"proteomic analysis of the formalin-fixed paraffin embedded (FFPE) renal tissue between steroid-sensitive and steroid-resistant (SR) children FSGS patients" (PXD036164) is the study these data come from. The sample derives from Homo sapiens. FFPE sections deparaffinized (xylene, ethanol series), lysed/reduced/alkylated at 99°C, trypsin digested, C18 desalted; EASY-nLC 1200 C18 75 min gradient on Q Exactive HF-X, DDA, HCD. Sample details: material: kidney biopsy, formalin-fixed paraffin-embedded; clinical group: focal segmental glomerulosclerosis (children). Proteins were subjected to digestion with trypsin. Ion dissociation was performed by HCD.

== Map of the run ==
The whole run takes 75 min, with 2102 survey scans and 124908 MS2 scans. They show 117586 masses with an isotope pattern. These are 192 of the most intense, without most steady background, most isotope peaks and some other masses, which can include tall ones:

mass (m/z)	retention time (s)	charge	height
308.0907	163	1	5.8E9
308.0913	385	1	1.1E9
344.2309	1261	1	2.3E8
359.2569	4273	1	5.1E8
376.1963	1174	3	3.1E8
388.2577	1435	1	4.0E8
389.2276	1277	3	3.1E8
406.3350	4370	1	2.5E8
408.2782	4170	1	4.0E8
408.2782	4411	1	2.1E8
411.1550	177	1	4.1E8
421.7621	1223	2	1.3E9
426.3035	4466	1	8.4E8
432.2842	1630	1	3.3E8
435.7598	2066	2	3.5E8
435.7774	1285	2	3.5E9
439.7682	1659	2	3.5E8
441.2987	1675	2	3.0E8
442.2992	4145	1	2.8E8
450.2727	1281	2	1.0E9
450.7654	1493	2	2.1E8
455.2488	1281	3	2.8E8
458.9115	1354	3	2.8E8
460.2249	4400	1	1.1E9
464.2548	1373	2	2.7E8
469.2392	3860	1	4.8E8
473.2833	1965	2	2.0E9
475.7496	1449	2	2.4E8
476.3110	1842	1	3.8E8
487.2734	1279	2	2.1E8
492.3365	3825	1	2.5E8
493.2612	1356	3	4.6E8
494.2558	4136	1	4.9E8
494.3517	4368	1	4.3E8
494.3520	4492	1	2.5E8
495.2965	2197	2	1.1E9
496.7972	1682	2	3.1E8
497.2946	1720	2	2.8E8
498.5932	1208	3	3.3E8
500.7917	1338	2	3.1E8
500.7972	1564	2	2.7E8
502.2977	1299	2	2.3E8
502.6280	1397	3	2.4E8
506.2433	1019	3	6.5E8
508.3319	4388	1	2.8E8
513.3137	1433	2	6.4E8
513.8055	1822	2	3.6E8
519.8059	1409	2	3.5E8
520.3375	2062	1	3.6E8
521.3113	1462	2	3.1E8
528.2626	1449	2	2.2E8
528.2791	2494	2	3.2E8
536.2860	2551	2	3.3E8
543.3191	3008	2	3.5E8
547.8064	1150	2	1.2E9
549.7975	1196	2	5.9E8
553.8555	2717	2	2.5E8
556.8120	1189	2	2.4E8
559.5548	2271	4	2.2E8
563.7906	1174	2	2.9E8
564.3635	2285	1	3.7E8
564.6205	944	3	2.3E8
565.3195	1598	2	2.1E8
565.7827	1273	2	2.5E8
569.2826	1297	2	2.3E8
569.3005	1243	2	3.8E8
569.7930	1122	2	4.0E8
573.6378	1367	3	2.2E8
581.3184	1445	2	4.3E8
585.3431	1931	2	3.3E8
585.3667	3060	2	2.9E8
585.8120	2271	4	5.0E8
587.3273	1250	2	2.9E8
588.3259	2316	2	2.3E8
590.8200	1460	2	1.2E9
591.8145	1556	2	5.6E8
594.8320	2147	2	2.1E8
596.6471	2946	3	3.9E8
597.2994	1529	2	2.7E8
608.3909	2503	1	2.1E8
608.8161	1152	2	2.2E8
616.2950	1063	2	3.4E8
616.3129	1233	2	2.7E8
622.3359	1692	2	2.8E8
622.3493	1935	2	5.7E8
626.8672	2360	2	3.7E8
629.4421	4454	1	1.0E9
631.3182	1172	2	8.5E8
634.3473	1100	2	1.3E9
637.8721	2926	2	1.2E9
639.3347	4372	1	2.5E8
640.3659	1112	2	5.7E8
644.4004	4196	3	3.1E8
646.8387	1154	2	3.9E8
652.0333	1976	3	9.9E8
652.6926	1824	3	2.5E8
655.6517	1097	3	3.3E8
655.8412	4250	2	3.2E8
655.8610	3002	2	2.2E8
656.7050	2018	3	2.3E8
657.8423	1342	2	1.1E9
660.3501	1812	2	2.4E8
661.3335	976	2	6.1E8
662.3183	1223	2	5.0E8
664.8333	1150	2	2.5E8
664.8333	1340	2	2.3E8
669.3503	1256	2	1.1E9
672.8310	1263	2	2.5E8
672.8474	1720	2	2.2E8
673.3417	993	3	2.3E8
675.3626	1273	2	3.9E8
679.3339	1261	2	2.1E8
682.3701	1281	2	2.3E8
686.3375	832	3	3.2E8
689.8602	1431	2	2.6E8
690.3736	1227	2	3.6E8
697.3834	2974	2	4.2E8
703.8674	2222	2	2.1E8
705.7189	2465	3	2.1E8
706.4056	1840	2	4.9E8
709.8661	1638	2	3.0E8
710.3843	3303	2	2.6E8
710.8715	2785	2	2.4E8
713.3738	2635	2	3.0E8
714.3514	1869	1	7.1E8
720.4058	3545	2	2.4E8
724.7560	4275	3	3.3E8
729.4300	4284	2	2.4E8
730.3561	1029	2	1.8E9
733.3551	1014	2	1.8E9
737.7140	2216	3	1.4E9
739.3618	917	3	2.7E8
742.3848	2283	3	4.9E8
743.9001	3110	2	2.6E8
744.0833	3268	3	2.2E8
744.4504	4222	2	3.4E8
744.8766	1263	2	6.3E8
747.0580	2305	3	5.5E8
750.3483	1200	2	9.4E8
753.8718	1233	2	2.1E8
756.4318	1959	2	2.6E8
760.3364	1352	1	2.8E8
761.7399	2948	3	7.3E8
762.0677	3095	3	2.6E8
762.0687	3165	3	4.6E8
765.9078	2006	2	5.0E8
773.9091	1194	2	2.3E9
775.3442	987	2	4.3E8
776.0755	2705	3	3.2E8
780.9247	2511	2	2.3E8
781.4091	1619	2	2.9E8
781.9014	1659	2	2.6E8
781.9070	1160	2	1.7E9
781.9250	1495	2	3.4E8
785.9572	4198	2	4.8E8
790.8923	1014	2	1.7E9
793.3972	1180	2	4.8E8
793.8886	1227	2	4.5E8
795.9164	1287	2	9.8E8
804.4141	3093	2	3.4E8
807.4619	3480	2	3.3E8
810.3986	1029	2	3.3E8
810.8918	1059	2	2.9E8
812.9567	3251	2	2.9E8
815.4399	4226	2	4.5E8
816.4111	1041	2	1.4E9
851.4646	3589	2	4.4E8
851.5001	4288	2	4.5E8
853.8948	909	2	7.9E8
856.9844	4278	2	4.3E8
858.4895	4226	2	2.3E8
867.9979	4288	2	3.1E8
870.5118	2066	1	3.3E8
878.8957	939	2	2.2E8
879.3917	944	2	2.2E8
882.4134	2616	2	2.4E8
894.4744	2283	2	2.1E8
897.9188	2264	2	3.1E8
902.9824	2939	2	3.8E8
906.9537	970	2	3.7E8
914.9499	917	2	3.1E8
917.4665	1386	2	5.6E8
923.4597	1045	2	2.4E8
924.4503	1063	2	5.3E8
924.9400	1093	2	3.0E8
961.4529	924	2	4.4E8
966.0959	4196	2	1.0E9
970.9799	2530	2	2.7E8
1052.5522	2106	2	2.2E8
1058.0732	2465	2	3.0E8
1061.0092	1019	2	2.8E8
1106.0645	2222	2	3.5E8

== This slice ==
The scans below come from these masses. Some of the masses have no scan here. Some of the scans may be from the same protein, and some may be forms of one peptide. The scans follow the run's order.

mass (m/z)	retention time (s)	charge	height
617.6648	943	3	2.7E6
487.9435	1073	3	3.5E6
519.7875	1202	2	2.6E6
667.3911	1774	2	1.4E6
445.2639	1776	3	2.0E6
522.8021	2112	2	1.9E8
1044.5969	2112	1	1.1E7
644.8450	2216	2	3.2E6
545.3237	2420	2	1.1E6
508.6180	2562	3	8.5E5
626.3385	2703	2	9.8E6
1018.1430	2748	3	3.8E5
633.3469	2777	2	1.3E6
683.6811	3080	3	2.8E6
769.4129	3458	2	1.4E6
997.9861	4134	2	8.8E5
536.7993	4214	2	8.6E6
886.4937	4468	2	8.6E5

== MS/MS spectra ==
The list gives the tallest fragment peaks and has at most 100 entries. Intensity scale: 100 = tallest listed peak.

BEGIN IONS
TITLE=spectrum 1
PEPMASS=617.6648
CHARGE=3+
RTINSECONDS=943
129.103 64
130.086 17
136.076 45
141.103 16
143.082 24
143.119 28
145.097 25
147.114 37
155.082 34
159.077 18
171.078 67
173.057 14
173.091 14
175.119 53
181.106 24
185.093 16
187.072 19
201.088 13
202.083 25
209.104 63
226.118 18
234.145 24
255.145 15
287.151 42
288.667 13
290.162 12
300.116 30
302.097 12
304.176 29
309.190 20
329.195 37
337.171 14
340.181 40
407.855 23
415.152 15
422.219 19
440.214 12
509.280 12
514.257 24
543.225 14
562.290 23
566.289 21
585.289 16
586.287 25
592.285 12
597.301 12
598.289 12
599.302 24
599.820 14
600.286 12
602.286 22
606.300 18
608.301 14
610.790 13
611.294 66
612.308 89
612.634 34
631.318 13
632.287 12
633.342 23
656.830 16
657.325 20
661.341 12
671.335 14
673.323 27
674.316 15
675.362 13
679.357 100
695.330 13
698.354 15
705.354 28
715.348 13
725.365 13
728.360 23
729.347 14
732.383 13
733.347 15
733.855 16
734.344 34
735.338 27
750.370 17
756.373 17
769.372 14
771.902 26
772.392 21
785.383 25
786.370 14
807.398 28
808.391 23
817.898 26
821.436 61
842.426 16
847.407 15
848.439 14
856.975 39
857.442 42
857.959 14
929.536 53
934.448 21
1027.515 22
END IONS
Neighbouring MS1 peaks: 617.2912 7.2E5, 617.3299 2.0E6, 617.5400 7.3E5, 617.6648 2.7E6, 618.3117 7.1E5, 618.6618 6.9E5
Peak identities:
  147.114 y1 +K
  234.145 y2 +S
  422.219 y4 +TS
  585.289 y5 +Y
  772.392 y14++
  857.442 y16++ +AV
  209.104 b2 +HA
  129.103 y1-H2O
  130.086 y1-NH3
  848.439 y16-H2O++
  290.162 b3-H2O
  181.106 a2
  136.076 imm(Y)
First choice: HAVSEGTK[+57.0215]AVTKYTSSK (unlikely); HAVSE[+57.0215]GTKAVTKYTSSK (unlikely); HAVSEGTKAVTK[+57.0215]YTSSK (unlikely)
Positional isomers that this scan does not fully resolve.

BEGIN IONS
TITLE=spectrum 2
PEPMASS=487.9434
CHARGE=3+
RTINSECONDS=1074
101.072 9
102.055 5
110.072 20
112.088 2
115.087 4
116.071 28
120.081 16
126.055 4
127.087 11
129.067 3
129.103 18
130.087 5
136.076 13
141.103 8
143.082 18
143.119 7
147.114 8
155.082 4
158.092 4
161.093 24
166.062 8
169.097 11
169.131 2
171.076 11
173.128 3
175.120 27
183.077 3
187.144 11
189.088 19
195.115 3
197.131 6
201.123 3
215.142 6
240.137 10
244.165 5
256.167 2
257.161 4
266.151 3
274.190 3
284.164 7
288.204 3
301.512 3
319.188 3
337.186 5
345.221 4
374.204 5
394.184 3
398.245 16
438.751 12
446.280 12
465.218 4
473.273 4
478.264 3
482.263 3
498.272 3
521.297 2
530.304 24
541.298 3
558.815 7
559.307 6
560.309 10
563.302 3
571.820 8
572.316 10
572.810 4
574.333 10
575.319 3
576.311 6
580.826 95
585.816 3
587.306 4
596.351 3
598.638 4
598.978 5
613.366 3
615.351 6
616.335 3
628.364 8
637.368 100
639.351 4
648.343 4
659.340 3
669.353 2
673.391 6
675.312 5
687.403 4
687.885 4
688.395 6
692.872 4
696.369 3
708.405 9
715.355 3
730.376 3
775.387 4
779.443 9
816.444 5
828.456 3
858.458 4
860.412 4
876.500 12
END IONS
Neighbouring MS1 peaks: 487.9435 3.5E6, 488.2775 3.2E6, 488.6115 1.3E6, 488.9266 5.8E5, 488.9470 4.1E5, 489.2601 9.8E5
Peak identities:
  175.120 y1 +R
  274.190 y2 +V
  345.221 y3 +A
  446.280 y4 +T
  574.333 y5 +Q
  687.403 y6 +I
  816.444 y7 +E
  530.304 y9++ +SR
  580.826 y10++ +T
  637.368 y11++ +I
  687.885 y12++ +T
  189.088 b2 +ST
  775.387 b7
  158.092 y1-NH3
  257.161 y2-NH3
  478.264 y8-NH3++
  521.297 y9-H2O++
  571.820 y10-H2O++
  572.316 y10-NH3++
  628.364 y11-H2O++
  171.076 b2-H2O
  284.164 b3-H2O
  585.816 b11-H2O++
  161.093 a2
  482.263 p-NH3+++
  101.072 imm(Q)
  102.055 imm(E)
  112.088 imm(R-NH3)
First choice: STITSREIQTAVR (confident)

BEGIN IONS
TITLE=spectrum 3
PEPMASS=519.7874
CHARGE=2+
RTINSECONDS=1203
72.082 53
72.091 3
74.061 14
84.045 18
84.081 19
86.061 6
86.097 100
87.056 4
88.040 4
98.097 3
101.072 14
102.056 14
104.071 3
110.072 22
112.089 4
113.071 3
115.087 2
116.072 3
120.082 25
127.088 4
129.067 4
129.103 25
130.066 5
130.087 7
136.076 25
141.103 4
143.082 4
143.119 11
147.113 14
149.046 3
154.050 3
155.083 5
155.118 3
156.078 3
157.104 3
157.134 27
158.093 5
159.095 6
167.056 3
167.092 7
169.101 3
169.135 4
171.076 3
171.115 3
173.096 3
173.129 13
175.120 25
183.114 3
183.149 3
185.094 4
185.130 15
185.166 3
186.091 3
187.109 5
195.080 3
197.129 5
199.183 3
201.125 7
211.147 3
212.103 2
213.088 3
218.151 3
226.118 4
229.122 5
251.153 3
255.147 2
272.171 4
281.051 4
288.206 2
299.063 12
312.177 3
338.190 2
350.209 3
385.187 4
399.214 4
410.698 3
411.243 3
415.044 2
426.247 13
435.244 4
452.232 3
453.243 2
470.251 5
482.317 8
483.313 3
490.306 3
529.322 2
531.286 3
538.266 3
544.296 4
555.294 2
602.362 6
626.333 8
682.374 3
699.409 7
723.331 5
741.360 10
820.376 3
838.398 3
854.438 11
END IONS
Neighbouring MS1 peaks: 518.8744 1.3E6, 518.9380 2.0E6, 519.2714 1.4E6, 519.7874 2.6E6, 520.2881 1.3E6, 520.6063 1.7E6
Peak identities:
  175.120 y1 +R
  272.171 y2 +P
  426.247 y4 +PG
  555.294 y5 +E
  626.333 y6 +A
  741.360 y7 +D
  854.438 y8 +L
  185.130 b2 +AI
  158.093 y1-NH3
  255.147 y2-NH3
  538.266 y5-NH3
  723.331 y7-H2O
  157.134 a2
  84.045 imm(E-H2O)
  86.097 imm(L/I)
  88.040 imm(D)
  102.056 imm(E)
  112.089 imm(R-NH3)
First choice: AILDAEPGPR (confident)

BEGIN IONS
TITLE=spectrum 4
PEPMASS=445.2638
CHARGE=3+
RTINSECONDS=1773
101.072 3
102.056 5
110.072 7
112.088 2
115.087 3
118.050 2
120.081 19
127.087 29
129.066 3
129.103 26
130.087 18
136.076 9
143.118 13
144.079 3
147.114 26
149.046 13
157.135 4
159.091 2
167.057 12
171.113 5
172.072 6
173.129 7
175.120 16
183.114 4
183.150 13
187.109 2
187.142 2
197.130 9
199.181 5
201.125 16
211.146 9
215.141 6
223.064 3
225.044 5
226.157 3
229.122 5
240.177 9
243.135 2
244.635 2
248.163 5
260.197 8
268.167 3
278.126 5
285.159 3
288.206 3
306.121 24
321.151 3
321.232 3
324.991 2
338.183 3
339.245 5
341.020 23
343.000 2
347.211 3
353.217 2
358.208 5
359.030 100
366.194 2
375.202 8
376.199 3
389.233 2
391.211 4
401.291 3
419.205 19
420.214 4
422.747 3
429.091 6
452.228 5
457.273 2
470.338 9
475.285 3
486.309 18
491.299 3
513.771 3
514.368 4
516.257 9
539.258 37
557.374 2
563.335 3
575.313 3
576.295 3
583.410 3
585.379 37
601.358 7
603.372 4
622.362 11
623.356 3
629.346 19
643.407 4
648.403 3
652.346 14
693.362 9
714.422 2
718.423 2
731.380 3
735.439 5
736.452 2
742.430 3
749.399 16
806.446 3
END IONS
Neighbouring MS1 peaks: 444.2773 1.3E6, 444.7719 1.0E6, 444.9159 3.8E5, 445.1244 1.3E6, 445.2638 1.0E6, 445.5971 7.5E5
Peak identities:
  175.120 y1 +R
  338.183 y2 +Y
  452.228 y3 +N
  539.258 y4 +S
  652.346 y5 +L
  749.399 y6 +P
  375.202 y6++
  226.157 b2 +KP
  339.245 b3 +I
  486.309 b4 +F
  585.379 b5 +V
  731.380 y6-H2O
  366.194 y6-H2O++
  321.232 b3-H2O
  112.088 imm(R-NH3)
  120.081 imm(F)
  136.076 imm(Y)
First choice: KPIFVPLSNYR (confident)

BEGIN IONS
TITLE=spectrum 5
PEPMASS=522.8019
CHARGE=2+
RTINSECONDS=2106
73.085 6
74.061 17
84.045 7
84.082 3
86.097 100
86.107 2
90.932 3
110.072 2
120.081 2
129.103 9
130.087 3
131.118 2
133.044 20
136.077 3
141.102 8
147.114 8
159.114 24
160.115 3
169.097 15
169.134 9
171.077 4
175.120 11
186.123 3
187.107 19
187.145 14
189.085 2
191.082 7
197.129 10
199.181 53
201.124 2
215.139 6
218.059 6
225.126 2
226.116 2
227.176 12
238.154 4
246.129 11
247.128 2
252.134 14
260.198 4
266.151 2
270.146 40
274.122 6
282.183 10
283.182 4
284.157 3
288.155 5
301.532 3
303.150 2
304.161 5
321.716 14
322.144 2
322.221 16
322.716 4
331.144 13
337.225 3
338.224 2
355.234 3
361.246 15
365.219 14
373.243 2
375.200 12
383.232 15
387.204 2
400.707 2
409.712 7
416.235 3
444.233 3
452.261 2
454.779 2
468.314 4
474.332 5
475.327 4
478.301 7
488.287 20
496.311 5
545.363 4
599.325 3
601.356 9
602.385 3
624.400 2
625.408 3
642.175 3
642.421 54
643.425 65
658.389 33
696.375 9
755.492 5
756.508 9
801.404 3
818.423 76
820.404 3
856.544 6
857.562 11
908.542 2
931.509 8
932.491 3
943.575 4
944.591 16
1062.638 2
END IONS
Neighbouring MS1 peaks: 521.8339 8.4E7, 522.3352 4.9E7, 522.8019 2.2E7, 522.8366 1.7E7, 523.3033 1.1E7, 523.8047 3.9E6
Peak identities:
  175.120 y1 +R
  304.161 y2 +E
  375.200 y3 +A
  488.287 y4 +L
  601.356 y5 +L
  658.389 y6 +G
  818.423 y7 +C[+57.0215]
  409.712 y7++
  931.509 y8 +L
  227.176 b2 +LL
  387.204 b3 +C[+57.0215]
  444.233 b4 +G
  801.404 y7-NH3
  400.707 y7-H2O++
  199.181 a2
  416.235 a4
  331.144 internal LC[+57.0215]G
  355.234 internal GLLA
  84.045 imm(E-H2O)
  86.097 imm(L/I)
  133.044 imm(C(cam))
First choice: LLC[+57.0215]GLLAER (confident)
Another precursor seems to contribute: VSTLPAITLK [z=2] - y1 147.114, b2 187.107, y2 260.198, b3 288.155, y3 361.246, y4 474.332, y6 642.421

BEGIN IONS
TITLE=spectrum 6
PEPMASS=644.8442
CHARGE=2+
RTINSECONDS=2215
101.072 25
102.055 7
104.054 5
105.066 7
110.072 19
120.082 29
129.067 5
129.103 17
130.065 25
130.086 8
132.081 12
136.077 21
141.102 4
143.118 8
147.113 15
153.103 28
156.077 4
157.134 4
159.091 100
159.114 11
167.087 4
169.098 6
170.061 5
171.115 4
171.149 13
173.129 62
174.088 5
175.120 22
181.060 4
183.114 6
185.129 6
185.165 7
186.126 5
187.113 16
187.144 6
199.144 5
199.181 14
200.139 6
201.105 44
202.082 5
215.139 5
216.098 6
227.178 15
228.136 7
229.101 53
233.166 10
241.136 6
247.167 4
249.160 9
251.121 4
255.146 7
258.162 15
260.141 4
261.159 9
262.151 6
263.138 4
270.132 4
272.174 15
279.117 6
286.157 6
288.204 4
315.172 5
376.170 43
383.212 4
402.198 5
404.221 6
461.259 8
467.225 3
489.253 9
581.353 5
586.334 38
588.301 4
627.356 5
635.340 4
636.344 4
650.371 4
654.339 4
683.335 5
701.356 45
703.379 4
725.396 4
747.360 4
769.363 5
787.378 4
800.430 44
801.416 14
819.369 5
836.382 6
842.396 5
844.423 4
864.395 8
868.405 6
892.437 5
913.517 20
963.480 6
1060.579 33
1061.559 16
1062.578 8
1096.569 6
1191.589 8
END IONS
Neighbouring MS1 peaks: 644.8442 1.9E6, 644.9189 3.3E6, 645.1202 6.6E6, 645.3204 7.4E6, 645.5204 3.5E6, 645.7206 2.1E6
Peak identities:
  175.120 y1 +R
  272.174 y2 +P
  586.334 y5 +TNV
  701.356 y6 +N[+0.9840]
  800.430 y7 +V
  913.517 y8 +I
  1060.579 y9 +F
  229.101 b2 +PM
  376.170 b3 +F
  489.253 b4 +I
  255.146 y2-NH3
  787.378 b7-NH3
  1096.569 b10-H2O
  201.105 a2
  461.259 a4
  104.054 imm(M)
  120.082 imm(F)
First choice: PMFIVN[+0.9840]TNVPR (confident)

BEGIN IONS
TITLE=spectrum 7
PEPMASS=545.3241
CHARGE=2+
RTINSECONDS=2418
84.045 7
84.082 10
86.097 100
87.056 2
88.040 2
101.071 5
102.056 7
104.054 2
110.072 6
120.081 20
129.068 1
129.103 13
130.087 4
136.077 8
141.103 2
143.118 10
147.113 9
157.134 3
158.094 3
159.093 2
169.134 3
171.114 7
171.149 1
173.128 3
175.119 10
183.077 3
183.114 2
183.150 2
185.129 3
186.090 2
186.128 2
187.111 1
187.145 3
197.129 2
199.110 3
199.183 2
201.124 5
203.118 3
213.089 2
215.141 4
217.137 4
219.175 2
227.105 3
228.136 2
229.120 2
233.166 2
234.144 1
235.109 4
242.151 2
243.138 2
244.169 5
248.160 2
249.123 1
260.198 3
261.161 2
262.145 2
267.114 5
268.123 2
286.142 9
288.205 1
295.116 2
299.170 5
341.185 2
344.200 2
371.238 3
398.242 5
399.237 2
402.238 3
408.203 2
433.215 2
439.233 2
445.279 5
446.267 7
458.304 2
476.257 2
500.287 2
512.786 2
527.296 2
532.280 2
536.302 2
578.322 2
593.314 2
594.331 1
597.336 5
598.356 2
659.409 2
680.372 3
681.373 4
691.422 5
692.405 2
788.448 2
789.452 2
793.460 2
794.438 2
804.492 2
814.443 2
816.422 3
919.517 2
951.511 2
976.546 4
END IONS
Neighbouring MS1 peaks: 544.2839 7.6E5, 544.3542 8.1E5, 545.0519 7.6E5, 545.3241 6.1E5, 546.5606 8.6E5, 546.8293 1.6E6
Peak identities:
  147.113 y1 +K
  260.198 y2 +L
  445.279 y4 +GQ
  691.422 y6 +FV
  804.492 y7 +L
  976.546 y9 +GD
  171.114 b2 +IG
  286.142 b3 +D
  129.103 y1-H2O
  130.087 y1-NH3
  143.118 a2
  158.094 internal GQ-CO
  186.090 internal GQ
  201.124 internal DL-CO
  229.120 internal DL
  233.166 internal LF-CO
  242.151 internal QL
  261.161 internal LF
  299.170 internal GQL
  398.242 internal VGQL
  84.045 imm(Q-NH3)
  84.082 imm(K-NH3)
  86.097 imm(L/I)
  88.040 imm(D)
  101.071 imm(Q)
  120.081 imm(F)
First choice: IGDLFVGQLK (confident)

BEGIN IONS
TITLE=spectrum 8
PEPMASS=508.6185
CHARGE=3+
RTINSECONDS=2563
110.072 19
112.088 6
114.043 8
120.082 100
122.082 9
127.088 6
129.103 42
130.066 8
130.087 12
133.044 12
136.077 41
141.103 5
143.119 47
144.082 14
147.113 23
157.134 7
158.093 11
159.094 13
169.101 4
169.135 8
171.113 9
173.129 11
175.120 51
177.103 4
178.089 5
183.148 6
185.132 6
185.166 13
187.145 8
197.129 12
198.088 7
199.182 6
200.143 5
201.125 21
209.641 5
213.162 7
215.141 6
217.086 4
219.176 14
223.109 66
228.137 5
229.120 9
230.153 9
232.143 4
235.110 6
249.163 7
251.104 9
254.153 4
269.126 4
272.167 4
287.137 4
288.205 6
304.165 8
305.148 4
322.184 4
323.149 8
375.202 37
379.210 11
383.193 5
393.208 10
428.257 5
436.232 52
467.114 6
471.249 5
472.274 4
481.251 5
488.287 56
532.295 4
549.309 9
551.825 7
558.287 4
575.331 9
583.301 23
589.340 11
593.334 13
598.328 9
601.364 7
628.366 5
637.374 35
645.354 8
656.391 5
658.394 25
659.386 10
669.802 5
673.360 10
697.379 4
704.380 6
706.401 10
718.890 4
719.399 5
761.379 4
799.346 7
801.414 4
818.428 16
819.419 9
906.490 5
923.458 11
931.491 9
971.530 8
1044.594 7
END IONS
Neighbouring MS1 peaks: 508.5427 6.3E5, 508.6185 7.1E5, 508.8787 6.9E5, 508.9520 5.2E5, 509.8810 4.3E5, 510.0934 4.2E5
Compared with scan 5, this peptide measures about 479.24 Da heavier. Shared peaks include scan 5's y1, y2, y3, y4, y5, y6, y7 and y8. Moved by the same mass: scan 5's b4 to 923.458 (b8 here).
Peak identities:
  175.120 y1 +R
  304.165 y2 +E
  375.202 y3 +A
  488.287 y4 +L
  601.364 y5 +L
  658.394 y6 +G
  818.428 y7 +C[+57.0215]
  931.491 y8 +L
  1044.594 y9 +L
  637.374 y11++ +SK[+14.0157]
  718.890 y12++ +Y
  251.104 b2 +SY
  593.334 b5 +SK[+14.0157]L
  923.458 b8 +LC[+57.0215]G
  575.331 b10++ +LL
  158.093 y1-NH3
  287.137 y2-NH3
  471.249 y4-NH3
  801.414 y7-NH3
  628.366 y11-H2O++
  223.109 a2
  112.088 imm(R-NH3)
  133.044 imm(C(cam))
  136.077 imm(Y)
First choice: SYSK[+14.0157]LLC[+57.0215]GLLAER (probable)

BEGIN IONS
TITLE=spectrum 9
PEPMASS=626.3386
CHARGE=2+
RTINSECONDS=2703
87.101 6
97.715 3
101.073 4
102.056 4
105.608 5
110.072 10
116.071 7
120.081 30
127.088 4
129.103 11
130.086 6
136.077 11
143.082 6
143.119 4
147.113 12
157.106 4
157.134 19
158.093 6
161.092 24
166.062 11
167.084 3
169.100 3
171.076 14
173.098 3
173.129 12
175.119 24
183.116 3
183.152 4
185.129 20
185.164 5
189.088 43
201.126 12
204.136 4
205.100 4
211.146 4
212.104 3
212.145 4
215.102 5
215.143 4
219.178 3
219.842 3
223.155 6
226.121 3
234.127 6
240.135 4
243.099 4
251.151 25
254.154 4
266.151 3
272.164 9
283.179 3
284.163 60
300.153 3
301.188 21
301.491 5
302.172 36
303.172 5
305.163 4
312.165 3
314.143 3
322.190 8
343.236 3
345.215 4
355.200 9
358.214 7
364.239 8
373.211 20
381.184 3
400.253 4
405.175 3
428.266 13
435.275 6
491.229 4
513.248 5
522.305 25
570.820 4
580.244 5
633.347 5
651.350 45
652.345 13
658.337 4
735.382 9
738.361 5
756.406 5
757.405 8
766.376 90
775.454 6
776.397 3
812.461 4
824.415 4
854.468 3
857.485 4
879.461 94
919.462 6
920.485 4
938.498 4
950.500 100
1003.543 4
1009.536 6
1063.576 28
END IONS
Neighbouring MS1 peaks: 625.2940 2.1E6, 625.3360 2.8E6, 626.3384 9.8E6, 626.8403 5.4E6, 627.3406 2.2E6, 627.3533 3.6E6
Peak identities:
  175.119 y1 +R
  322.190 y2 +F
  435.275 y3 +L
  522.305 y4 +S
  651.350 y5 +E
  766.376 y6 +D
  879.461 y7 +L
  950.500 y8 +A
  1063.576 y9 +L
  189.088 b2 +TS
  302.172 b3 +L
  373.211 b4 +A
  158.093 y1-NH3
  305.163 y2-NH3
  633.347 y5-H2O
  171.076 b2-H2O
  284.163 b3-H2O
  355.200 b4-H2O
  161.092 a2
  345.215 a4
  157.134 internal LA-CO
  173.129 internal SL-CO
  183.116 internal SL-H2O
  185.129 internal LA
  201.126 internal SL
  272.164 internal SLA
  102.056 imm(E)
  120.081 imm(F)
First choice: TSLALDESLFR (confident)

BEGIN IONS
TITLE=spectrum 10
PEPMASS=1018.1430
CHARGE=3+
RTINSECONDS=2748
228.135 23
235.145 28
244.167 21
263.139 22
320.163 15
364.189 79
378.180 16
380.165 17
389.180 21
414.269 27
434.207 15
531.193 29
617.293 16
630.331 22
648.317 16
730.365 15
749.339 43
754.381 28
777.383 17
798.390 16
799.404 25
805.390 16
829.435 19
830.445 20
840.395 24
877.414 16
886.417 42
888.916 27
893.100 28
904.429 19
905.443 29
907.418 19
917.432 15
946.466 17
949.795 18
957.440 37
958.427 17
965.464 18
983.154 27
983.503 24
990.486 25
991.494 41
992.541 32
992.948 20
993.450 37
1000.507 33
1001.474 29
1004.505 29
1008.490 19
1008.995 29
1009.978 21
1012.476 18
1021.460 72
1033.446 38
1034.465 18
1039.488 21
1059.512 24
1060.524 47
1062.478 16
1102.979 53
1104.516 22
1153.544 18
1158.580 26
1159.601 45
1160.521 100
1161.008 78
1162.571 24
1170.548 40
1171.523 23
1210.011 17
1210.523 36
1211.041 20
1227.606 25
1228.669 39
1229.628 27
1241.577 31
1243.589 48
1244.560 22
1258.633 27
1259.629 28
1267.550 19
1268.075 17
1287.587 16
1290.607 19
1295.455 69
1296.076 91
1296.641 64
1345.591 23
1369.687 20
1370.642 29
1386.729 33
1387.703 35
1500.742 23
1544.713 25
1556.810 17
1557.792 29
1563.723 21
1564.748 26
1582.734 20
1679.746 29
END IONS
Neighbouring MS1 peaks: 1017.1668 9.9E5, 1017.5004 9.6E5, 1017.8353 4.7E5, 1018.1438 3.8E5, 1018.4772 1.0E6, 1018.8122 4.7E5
Peak identities:
  749.339 y7
  1033.446 y9 +FH
  1241.577 y11 +AH
  957.440 y17++
  992.948 y18++ +A
  1021.460 y19++ +G
  1102.979 y20++ +Y
  1160.521 y21++ +D
  364.189 b3 +SIY
  617.293 b6-NH3
  993.450 b9-H2O
  1001.474 b19-H2O++
  1012.476 p-NH3+++
First choice: SIYVGNVDYGATAEELEAHFHGC[+57.0215]GSVNR (probable)

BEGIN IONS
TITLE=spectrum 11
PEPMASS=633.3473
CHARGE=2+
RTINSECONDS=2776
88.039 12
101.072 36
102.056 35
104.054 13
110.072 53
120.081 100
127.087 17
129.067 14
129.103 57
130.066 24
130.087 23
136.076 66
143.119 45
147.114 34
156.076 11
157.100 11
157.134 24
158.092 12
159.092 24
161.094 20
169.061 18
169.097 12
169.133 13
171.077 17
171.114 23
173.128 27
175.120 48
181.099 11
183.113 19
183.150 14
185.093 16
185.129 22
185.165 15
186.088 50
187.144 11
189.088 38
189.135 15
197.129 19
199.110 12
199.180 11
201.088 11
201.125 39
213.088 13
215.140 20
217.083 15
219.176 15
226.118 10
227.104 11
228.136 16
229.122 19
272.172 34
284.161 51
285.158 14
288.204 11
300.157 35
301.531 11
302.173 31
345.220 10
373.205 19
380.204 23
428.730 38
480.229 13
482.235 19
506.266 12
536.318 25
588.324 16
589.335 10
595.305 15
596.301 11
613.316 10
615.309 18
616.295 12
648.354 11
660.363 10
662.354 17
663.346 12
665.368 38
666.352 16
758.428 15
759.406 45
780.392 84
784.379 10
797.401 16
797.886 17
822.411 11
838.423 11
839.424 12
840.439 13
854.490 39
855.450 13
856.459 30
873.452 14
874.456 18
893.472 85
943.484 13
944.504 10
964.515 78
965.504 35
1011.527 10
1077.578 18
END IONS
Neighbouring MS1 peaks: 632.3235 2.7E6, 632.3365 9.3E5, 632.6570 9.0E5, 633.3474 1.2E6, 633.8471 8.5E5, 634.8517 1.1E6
Compared with scan 9, this peptide measures about 14.02 Da heavier. Shared peaks include scan 9's b2, b3, b4 and y1. Moved by the same mass: scan 9's y5 to 665.368, y6 to 780.392, y7 to 893.472, y8 to 964.515.
Peak identities:
  175.120 y1 +R
  665.368 y5
  780.392 y6 +D
  893.472 y7 +L
  964.515 y8 +A
  189.088 b2 +TS
  302.173 b3 +L
  373.205 b4 +A
  944.504 b9
  158.092 y1-NH3
  171.077 b2-H2O
  284.161 b3-H2O
  161.094 a2
  300.157 internal ALD
  88.039 imm(D)
  120.081 imm(F)
First choice: TSLALDE[+14.0157]SLFR (likely)

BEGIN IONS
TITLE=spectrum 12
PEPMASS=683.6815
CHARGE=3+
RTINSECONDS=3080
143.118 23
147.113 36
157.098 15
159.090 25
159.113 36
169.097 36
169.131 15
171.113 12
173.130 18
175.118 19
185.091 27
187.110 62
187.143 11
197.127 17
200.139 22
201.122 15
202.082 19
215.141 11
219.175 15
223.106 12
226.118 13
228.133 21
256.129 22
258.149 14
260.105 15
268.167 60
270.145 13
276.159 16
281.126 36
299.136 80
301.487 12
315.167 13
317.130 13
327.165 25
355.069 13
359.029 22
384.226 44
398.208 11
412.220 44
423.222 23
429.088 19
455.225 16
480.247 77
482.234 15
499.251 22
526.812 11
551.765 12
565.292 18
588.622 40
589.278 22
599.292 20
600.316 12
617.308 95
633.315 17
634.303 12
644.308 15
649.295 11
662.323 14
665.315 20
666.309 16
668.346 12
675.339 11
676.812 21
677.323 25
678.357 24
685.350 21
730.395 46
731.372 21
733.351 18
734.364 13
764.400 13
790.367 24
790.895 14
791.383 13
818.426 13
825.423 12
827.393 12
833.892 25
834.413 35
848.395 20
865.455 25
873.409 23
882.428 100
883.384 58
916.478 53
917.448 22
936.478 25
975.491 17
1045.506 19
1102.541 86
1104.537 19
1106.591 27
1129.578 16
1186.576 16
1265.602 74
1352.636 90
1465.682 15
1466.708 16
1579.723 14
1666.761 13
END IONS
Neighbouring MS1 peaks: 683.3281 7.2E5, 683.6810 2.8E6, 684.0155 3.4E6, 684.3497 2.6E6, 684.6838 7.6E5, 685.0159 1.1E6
Peak identities:
  147.113 y1 +K
  276.159 y2 +E
  423.222 y3 +F
  480.247 y4 +G
  617.308 y5 +H
  730.395 y6 +L
  916.478 y7 +W
  1045.506 y8 +E
  1102.541 y9 +G
  551.765 y9++
  1265.602 y10 +Y
  1352.636 y11 +S
  676.812 y11++
  1465.682 y12 +L
  733.351 y12++
  1579.723 y13 +N
  790.367 y13++
  1666.761 y14 +S
  833.892 y14++
  882.428 y15++ +P
  588.622 y15+++
  975.491 y17++ +SV
  187.110 b2 +VS
  258.149 y2-H2O
  599.292 y5-H2O
  873.409 y15-H2O++
  169.097 b2-H2O
  268.167 b3-H2O
  159.113 a2
  157.098 internal PS-CO
  173.130 internal LS-CO
  185.091 internal PS
  200.139 internal NL-CO
  201.122 internal LS
  202.082 internal SN
  228.133 internal NL
  281.126 internal PSN-H2O
  299.136 internal PSN
  315.167 internal SNL
  398.208 internal VPSN
  412.220 internal PSNL
  499.251 internal PSNLS
  159.090 imm(W)
First choice: VSVPSNLSYGEWLHGFEK (confident)

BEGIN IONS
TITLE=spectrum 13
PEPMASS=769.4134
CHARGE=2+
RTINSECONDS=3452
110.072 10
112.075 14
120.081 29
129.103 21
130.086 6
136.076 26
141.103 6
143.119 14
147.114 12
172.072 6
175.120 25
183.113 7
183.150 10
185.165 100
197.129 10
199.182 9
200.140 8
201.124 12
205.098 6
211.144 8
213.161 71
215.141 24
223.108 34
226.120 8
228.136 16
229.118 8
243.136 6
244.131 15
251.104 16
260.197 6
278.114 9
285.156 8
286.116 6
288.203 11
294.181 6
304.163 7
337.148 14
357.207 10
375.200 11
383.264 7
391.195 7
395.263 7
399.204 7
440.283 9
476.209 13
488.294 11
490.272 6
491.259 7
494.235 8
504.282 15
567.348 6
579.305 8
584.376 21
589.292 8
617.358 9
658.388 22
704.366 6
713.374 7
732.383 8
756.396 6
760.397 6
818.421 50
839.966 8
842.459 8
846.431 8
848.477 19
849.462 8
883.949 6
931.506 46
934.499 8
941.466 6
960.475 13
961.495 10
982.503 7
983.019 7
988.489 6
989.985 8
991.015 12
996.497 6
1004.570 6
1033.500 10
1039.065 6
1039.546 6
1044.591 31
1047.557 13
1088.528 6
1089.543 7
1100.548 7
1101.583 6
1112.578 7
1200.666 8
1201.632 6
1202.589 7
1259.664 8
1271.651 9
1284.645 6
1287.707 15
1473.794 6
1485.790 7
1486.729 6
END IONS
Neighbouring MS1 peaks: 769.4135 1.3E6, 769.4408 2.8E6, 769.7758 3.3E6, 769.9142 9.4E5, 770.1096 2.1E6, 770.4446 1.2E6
Relative to scan 8, the neutral mass is about 13.98 Da heavier. Recurring here: scan 8's b2, y1, y2, y3, y6, y7, y8 and y9.
Peak identities:
  175.120 y1 +R
  304.163 y2 +E
  375.200 y3 +A
  658.388 y6 +GLL
  818.421 y7 +C[+57.0215]
  931.506 y8 +L
  1044.591 y9 +L
  1287.707 y11 +SK[+27.9949]
  251.104 b2 +SY
  1033.500 b9-NH3
  223.108 a2
  760.397 p-H2O++
  383.264 internal K[+27.9949]LL
  136.076 imm(Y)
First choice: SYSK[+27.9949]LLC[+57.0215]GLLAER (probable)

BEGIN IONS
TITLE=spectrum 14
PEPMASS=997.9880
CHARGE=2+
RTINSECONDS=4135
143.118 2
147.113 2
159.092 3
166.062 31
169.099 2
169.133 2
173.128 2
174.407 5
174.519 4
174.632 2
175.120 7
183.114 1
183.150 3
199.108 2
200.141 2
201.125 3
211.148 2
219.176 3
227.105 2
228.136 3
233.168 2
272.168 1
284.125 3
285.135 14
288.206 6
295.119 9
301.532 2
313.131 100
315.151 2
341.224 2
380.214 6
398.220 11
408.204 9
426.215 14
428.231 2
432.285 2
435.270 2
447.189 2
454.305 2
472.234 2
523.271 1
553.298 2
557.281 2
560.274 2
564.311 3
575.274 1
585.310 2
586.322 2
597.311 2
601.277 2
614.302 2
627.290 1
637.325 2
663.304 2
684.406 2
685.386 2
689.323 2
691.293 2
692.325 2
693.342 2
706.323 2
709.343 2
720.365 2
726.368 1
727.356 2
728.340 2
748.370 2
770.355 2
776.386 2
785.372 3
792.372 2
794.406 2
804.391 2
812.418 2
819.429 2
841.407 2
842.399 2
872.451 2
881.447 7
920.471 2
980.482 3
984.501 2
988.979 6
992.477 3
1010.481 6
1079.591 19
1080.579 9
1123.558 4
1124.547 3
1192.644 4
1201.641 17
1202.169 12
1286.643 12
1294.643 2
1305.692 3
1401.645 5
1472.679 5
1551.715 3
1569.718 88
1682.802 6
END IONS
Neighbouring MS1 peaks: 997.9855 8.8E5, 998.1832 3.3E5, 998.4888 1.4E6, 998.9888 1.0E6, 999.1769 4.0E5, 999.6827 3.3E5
Peak identities:
  175.120 y1 +R
  288.206 y2 +I
  435.270 y3 +F
  564.311 y4 +E
  794.406 y6 +TE
  881.447 y7 +S
  1010.481 y8 +E
  1123.558 y9 +L
  1286.643 y10 +Y
  1401.645 y11 +D
  1472.679 y12 +A
  1569.718 y13 +P
  785.372 y13++
  1682.802 y14 +I
  166.062 b1 +[+27.9949]-H
  313.131 b2 +F
  426.215 b3 +I
  523.271 b4 +P
  709.343 b6 +AD
  601.277 b10++
  776.386 y6-H2O
  992.477 y8-H2O
  692.325 y11-H2O++
  728.340 y12-NH3++
  1551.715 y13-H2O
  295.119 b2-H2O
  408.204 b3-H2O
  285.135 a2
  398.220 a3
  988.979 p-H2O++
  169.099 internal PA
  284.125 internal PAD
  447.189 internal PADY
  560.274 internal PADYL
First choice: [+27.9949]-HFIPADYLESTEEFIR (probable)

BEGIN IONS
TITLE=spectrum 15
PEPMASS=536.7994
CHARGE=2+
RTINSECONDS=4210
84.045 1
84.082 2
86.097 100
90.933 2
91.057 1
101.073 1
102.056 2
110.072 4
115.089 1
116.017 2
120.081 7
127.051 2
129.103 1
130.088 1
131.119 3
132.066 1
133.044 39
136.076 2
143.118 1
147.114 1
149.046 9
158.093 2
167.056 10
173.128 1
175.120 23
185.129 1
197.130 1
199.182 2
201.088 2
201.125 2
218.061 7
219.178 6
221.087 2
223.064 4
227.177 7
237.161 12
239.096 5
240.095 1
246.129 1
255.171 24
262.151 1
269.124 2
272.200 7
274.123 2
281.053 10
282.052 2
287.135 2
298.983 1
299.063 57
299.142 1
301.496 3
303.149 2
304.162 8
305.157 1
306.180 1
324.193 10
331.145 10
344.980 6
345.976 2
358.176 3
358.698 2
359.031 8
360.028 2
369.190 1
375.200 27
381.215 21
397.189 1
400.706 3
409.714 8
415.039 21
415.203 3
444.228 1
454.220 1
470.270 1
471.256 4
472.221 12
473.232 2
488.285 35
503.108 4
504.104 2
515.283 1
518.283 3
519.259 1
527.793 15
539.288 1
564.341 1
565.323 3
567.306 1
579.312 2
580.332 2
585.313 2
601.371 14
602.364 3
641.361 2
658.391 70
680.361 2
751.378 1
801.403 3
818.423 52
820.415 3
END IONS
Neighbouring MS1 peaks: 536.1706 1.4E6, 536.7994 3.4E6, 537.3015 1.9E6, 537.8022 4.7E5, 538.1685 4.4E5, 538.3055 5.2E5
Against scan 5, the neutral mass is about 27.99 Da heavier. The peaks in common include that scan's y1, y2, y3, y4, y5, y6, y7 and y7++. Shifted by that mass: scan 5's b2 to 255.171, b3 to 415.203, b4 to 472.221.
Peak identities:
  175.120 y1 +R
  304.162 y2 +E
  375.200 y3 +A
  488.285 y4 +L
  601.371 y5 +L
  658.391 y6 +G
  818.423 y7 +C[+57.0215]
  409.714 y7++
  255.171 b2 +[+27.9949]-LL
  415.203 b3 +C[+57.0215]
  472.221 b4 +G
  585.313 b5 +L
  158.093 y1-NH3
  287.135 y2-NH3
  358.176 y3-NH3
  470.270 y4-H2O
  471.256 y4-NH3
  641.361 y6-NH3
  801.403 y7-NH3
  400.706 y7-H2O++
  237.161 b2-H2O
  397.189 b3-H2O
  227.177 a2
  444.228 a4
  527.793 p-H2O++
  185.129 internal LA
  201.088 internal AE
  218.061 internal C[+57.0215]G
  246.129 internal LC[+57.0215]-CO
  274.123 internal LC[+57.0215]
  331.145 internal LC[+57.0215]G
  84.045 imm(E-H2O)
  86.097 imm(L/I)
  102.056 imm(E)
  133.044 imm(C(cam))
First choice: [+27.9949]-LLC[+57.0215]GLLAER (probable)

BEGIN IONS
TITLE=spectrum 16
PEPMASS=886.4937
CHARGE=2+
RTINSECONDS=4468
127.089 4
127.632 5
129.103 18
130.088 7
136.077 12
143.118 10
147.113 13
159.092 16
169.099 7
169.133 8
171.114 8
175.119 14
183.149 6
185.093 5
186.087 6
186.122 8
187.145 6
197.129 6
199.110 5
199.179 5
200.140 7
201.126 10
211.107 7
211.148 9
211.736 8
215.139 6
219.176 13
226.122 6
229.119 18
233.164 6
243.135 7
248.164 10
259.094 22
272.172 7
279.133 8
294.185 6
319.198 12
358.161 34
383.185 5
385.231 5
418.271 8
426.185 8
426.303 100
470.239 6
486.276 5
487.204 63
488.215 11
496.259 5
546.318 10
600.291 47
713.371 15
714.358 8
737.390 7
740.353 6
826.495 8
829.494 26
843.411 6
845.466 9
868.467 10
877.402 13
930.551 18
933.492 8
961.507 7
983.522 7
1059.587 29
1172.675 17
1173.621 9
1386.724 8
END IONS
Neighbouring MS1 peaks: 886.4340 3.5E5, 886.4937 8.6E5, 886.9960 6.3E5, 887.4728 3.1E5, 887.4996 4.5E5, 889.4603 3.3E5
Peak identities:
  147.113 y1 +K
  248.164 y2 +T
  319.198 y3 +A
  418.271 y4 +V
  546.318 y5 +Q
  930.551 y9
  1059.587 y10 +E
  1172.675 y11 +L
  229.119 b2 +[+27.9949]-TV
  358.161 b3 +E
  487.204 b4 +E
  600.291 b5 +L
  713.371 b6 +L
  129.103 y1-H2O
  130.088 y1-NH3
  211.107 b2-H2O
  201.126 a2
First choice: [+27.9949]-TVEELLETGLIQVATK (probable)

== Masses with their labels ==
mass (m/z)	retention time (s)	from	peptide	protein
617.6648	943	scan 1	HAVSEGTK[+57.0215]AVTKYTSSK (only a guess)	H2BC5 (or a close relative), if the peptide is right
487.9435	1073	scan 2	STITSREIQTAVR	H2BC5 (or a close relative)
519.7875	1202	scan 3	AILDAEPGPR	TBC1D10A
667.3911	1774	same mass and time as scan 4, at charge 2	KPIFVPLSNYR	NAPSA
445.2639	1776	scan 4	KPIFVPLSNYR	NAPSA
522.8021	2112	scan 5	LLC[+57.0215]GLLAER	MIF
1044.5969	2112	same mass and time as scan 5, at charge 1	LLC[+57.0215]GLLAER	MIF
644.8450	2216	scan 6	PMFIVN[+0.9840]TNVPR	MIF
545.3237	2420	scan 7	IGDLFVGQLK	USP2
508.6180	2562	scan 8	SYSK[+14.0157]LLC[+57.0215]GLLAER	MIF
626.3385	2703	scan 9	TSLALDESLFR	PABPN1 (or a close relative)
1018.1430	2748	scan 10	SIYVGNVDYGATAEELEAHFHGC[+57.0215]GSVNR	PABPN1 (or a close relative)
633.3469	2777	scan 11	TSLALDE[+14.0157]SLFR (uncertain)	PABPN1 (or a close relative), if the peptide is right
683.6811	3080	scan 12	VSVPSNLSYGEWLHGFEK	KTN1
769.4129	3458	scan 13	SYSK[+27.9949]LLC[+57.0215]GLLAER	MIF
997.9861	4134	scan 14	[+27.9949]-HFIPADYLESTEEFIR	SORBS1
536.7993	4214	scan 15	[+27.9949]-LLC[+57.0215]GLLAER	MIF
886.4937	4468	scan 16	[+27.9949]-TVEELLETGLIQVATK	KTN1

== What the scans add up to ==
- Scans 5, 6, 8, 13 and 15: 3 peptides of Macrophage migration inhibitory factor (MIF, P14174). These scans cover residues 2-12 and 75-87 of its 115 residues.
- Scans 9 and 10: 2 peptides of Polyadenylate-binding protein 2 (PABPN1, Q86U42). These scans cover residues 173-200 and 228-238 of its 306 residues. Each could also come from a close relative. Scan 11 may belong here too.
- Scans 12 and 16: 2 peptides of Kinectin (KTN1, Q86UP2). These scans cover residues 746-761 and 1083-1100 of its 1357 residues.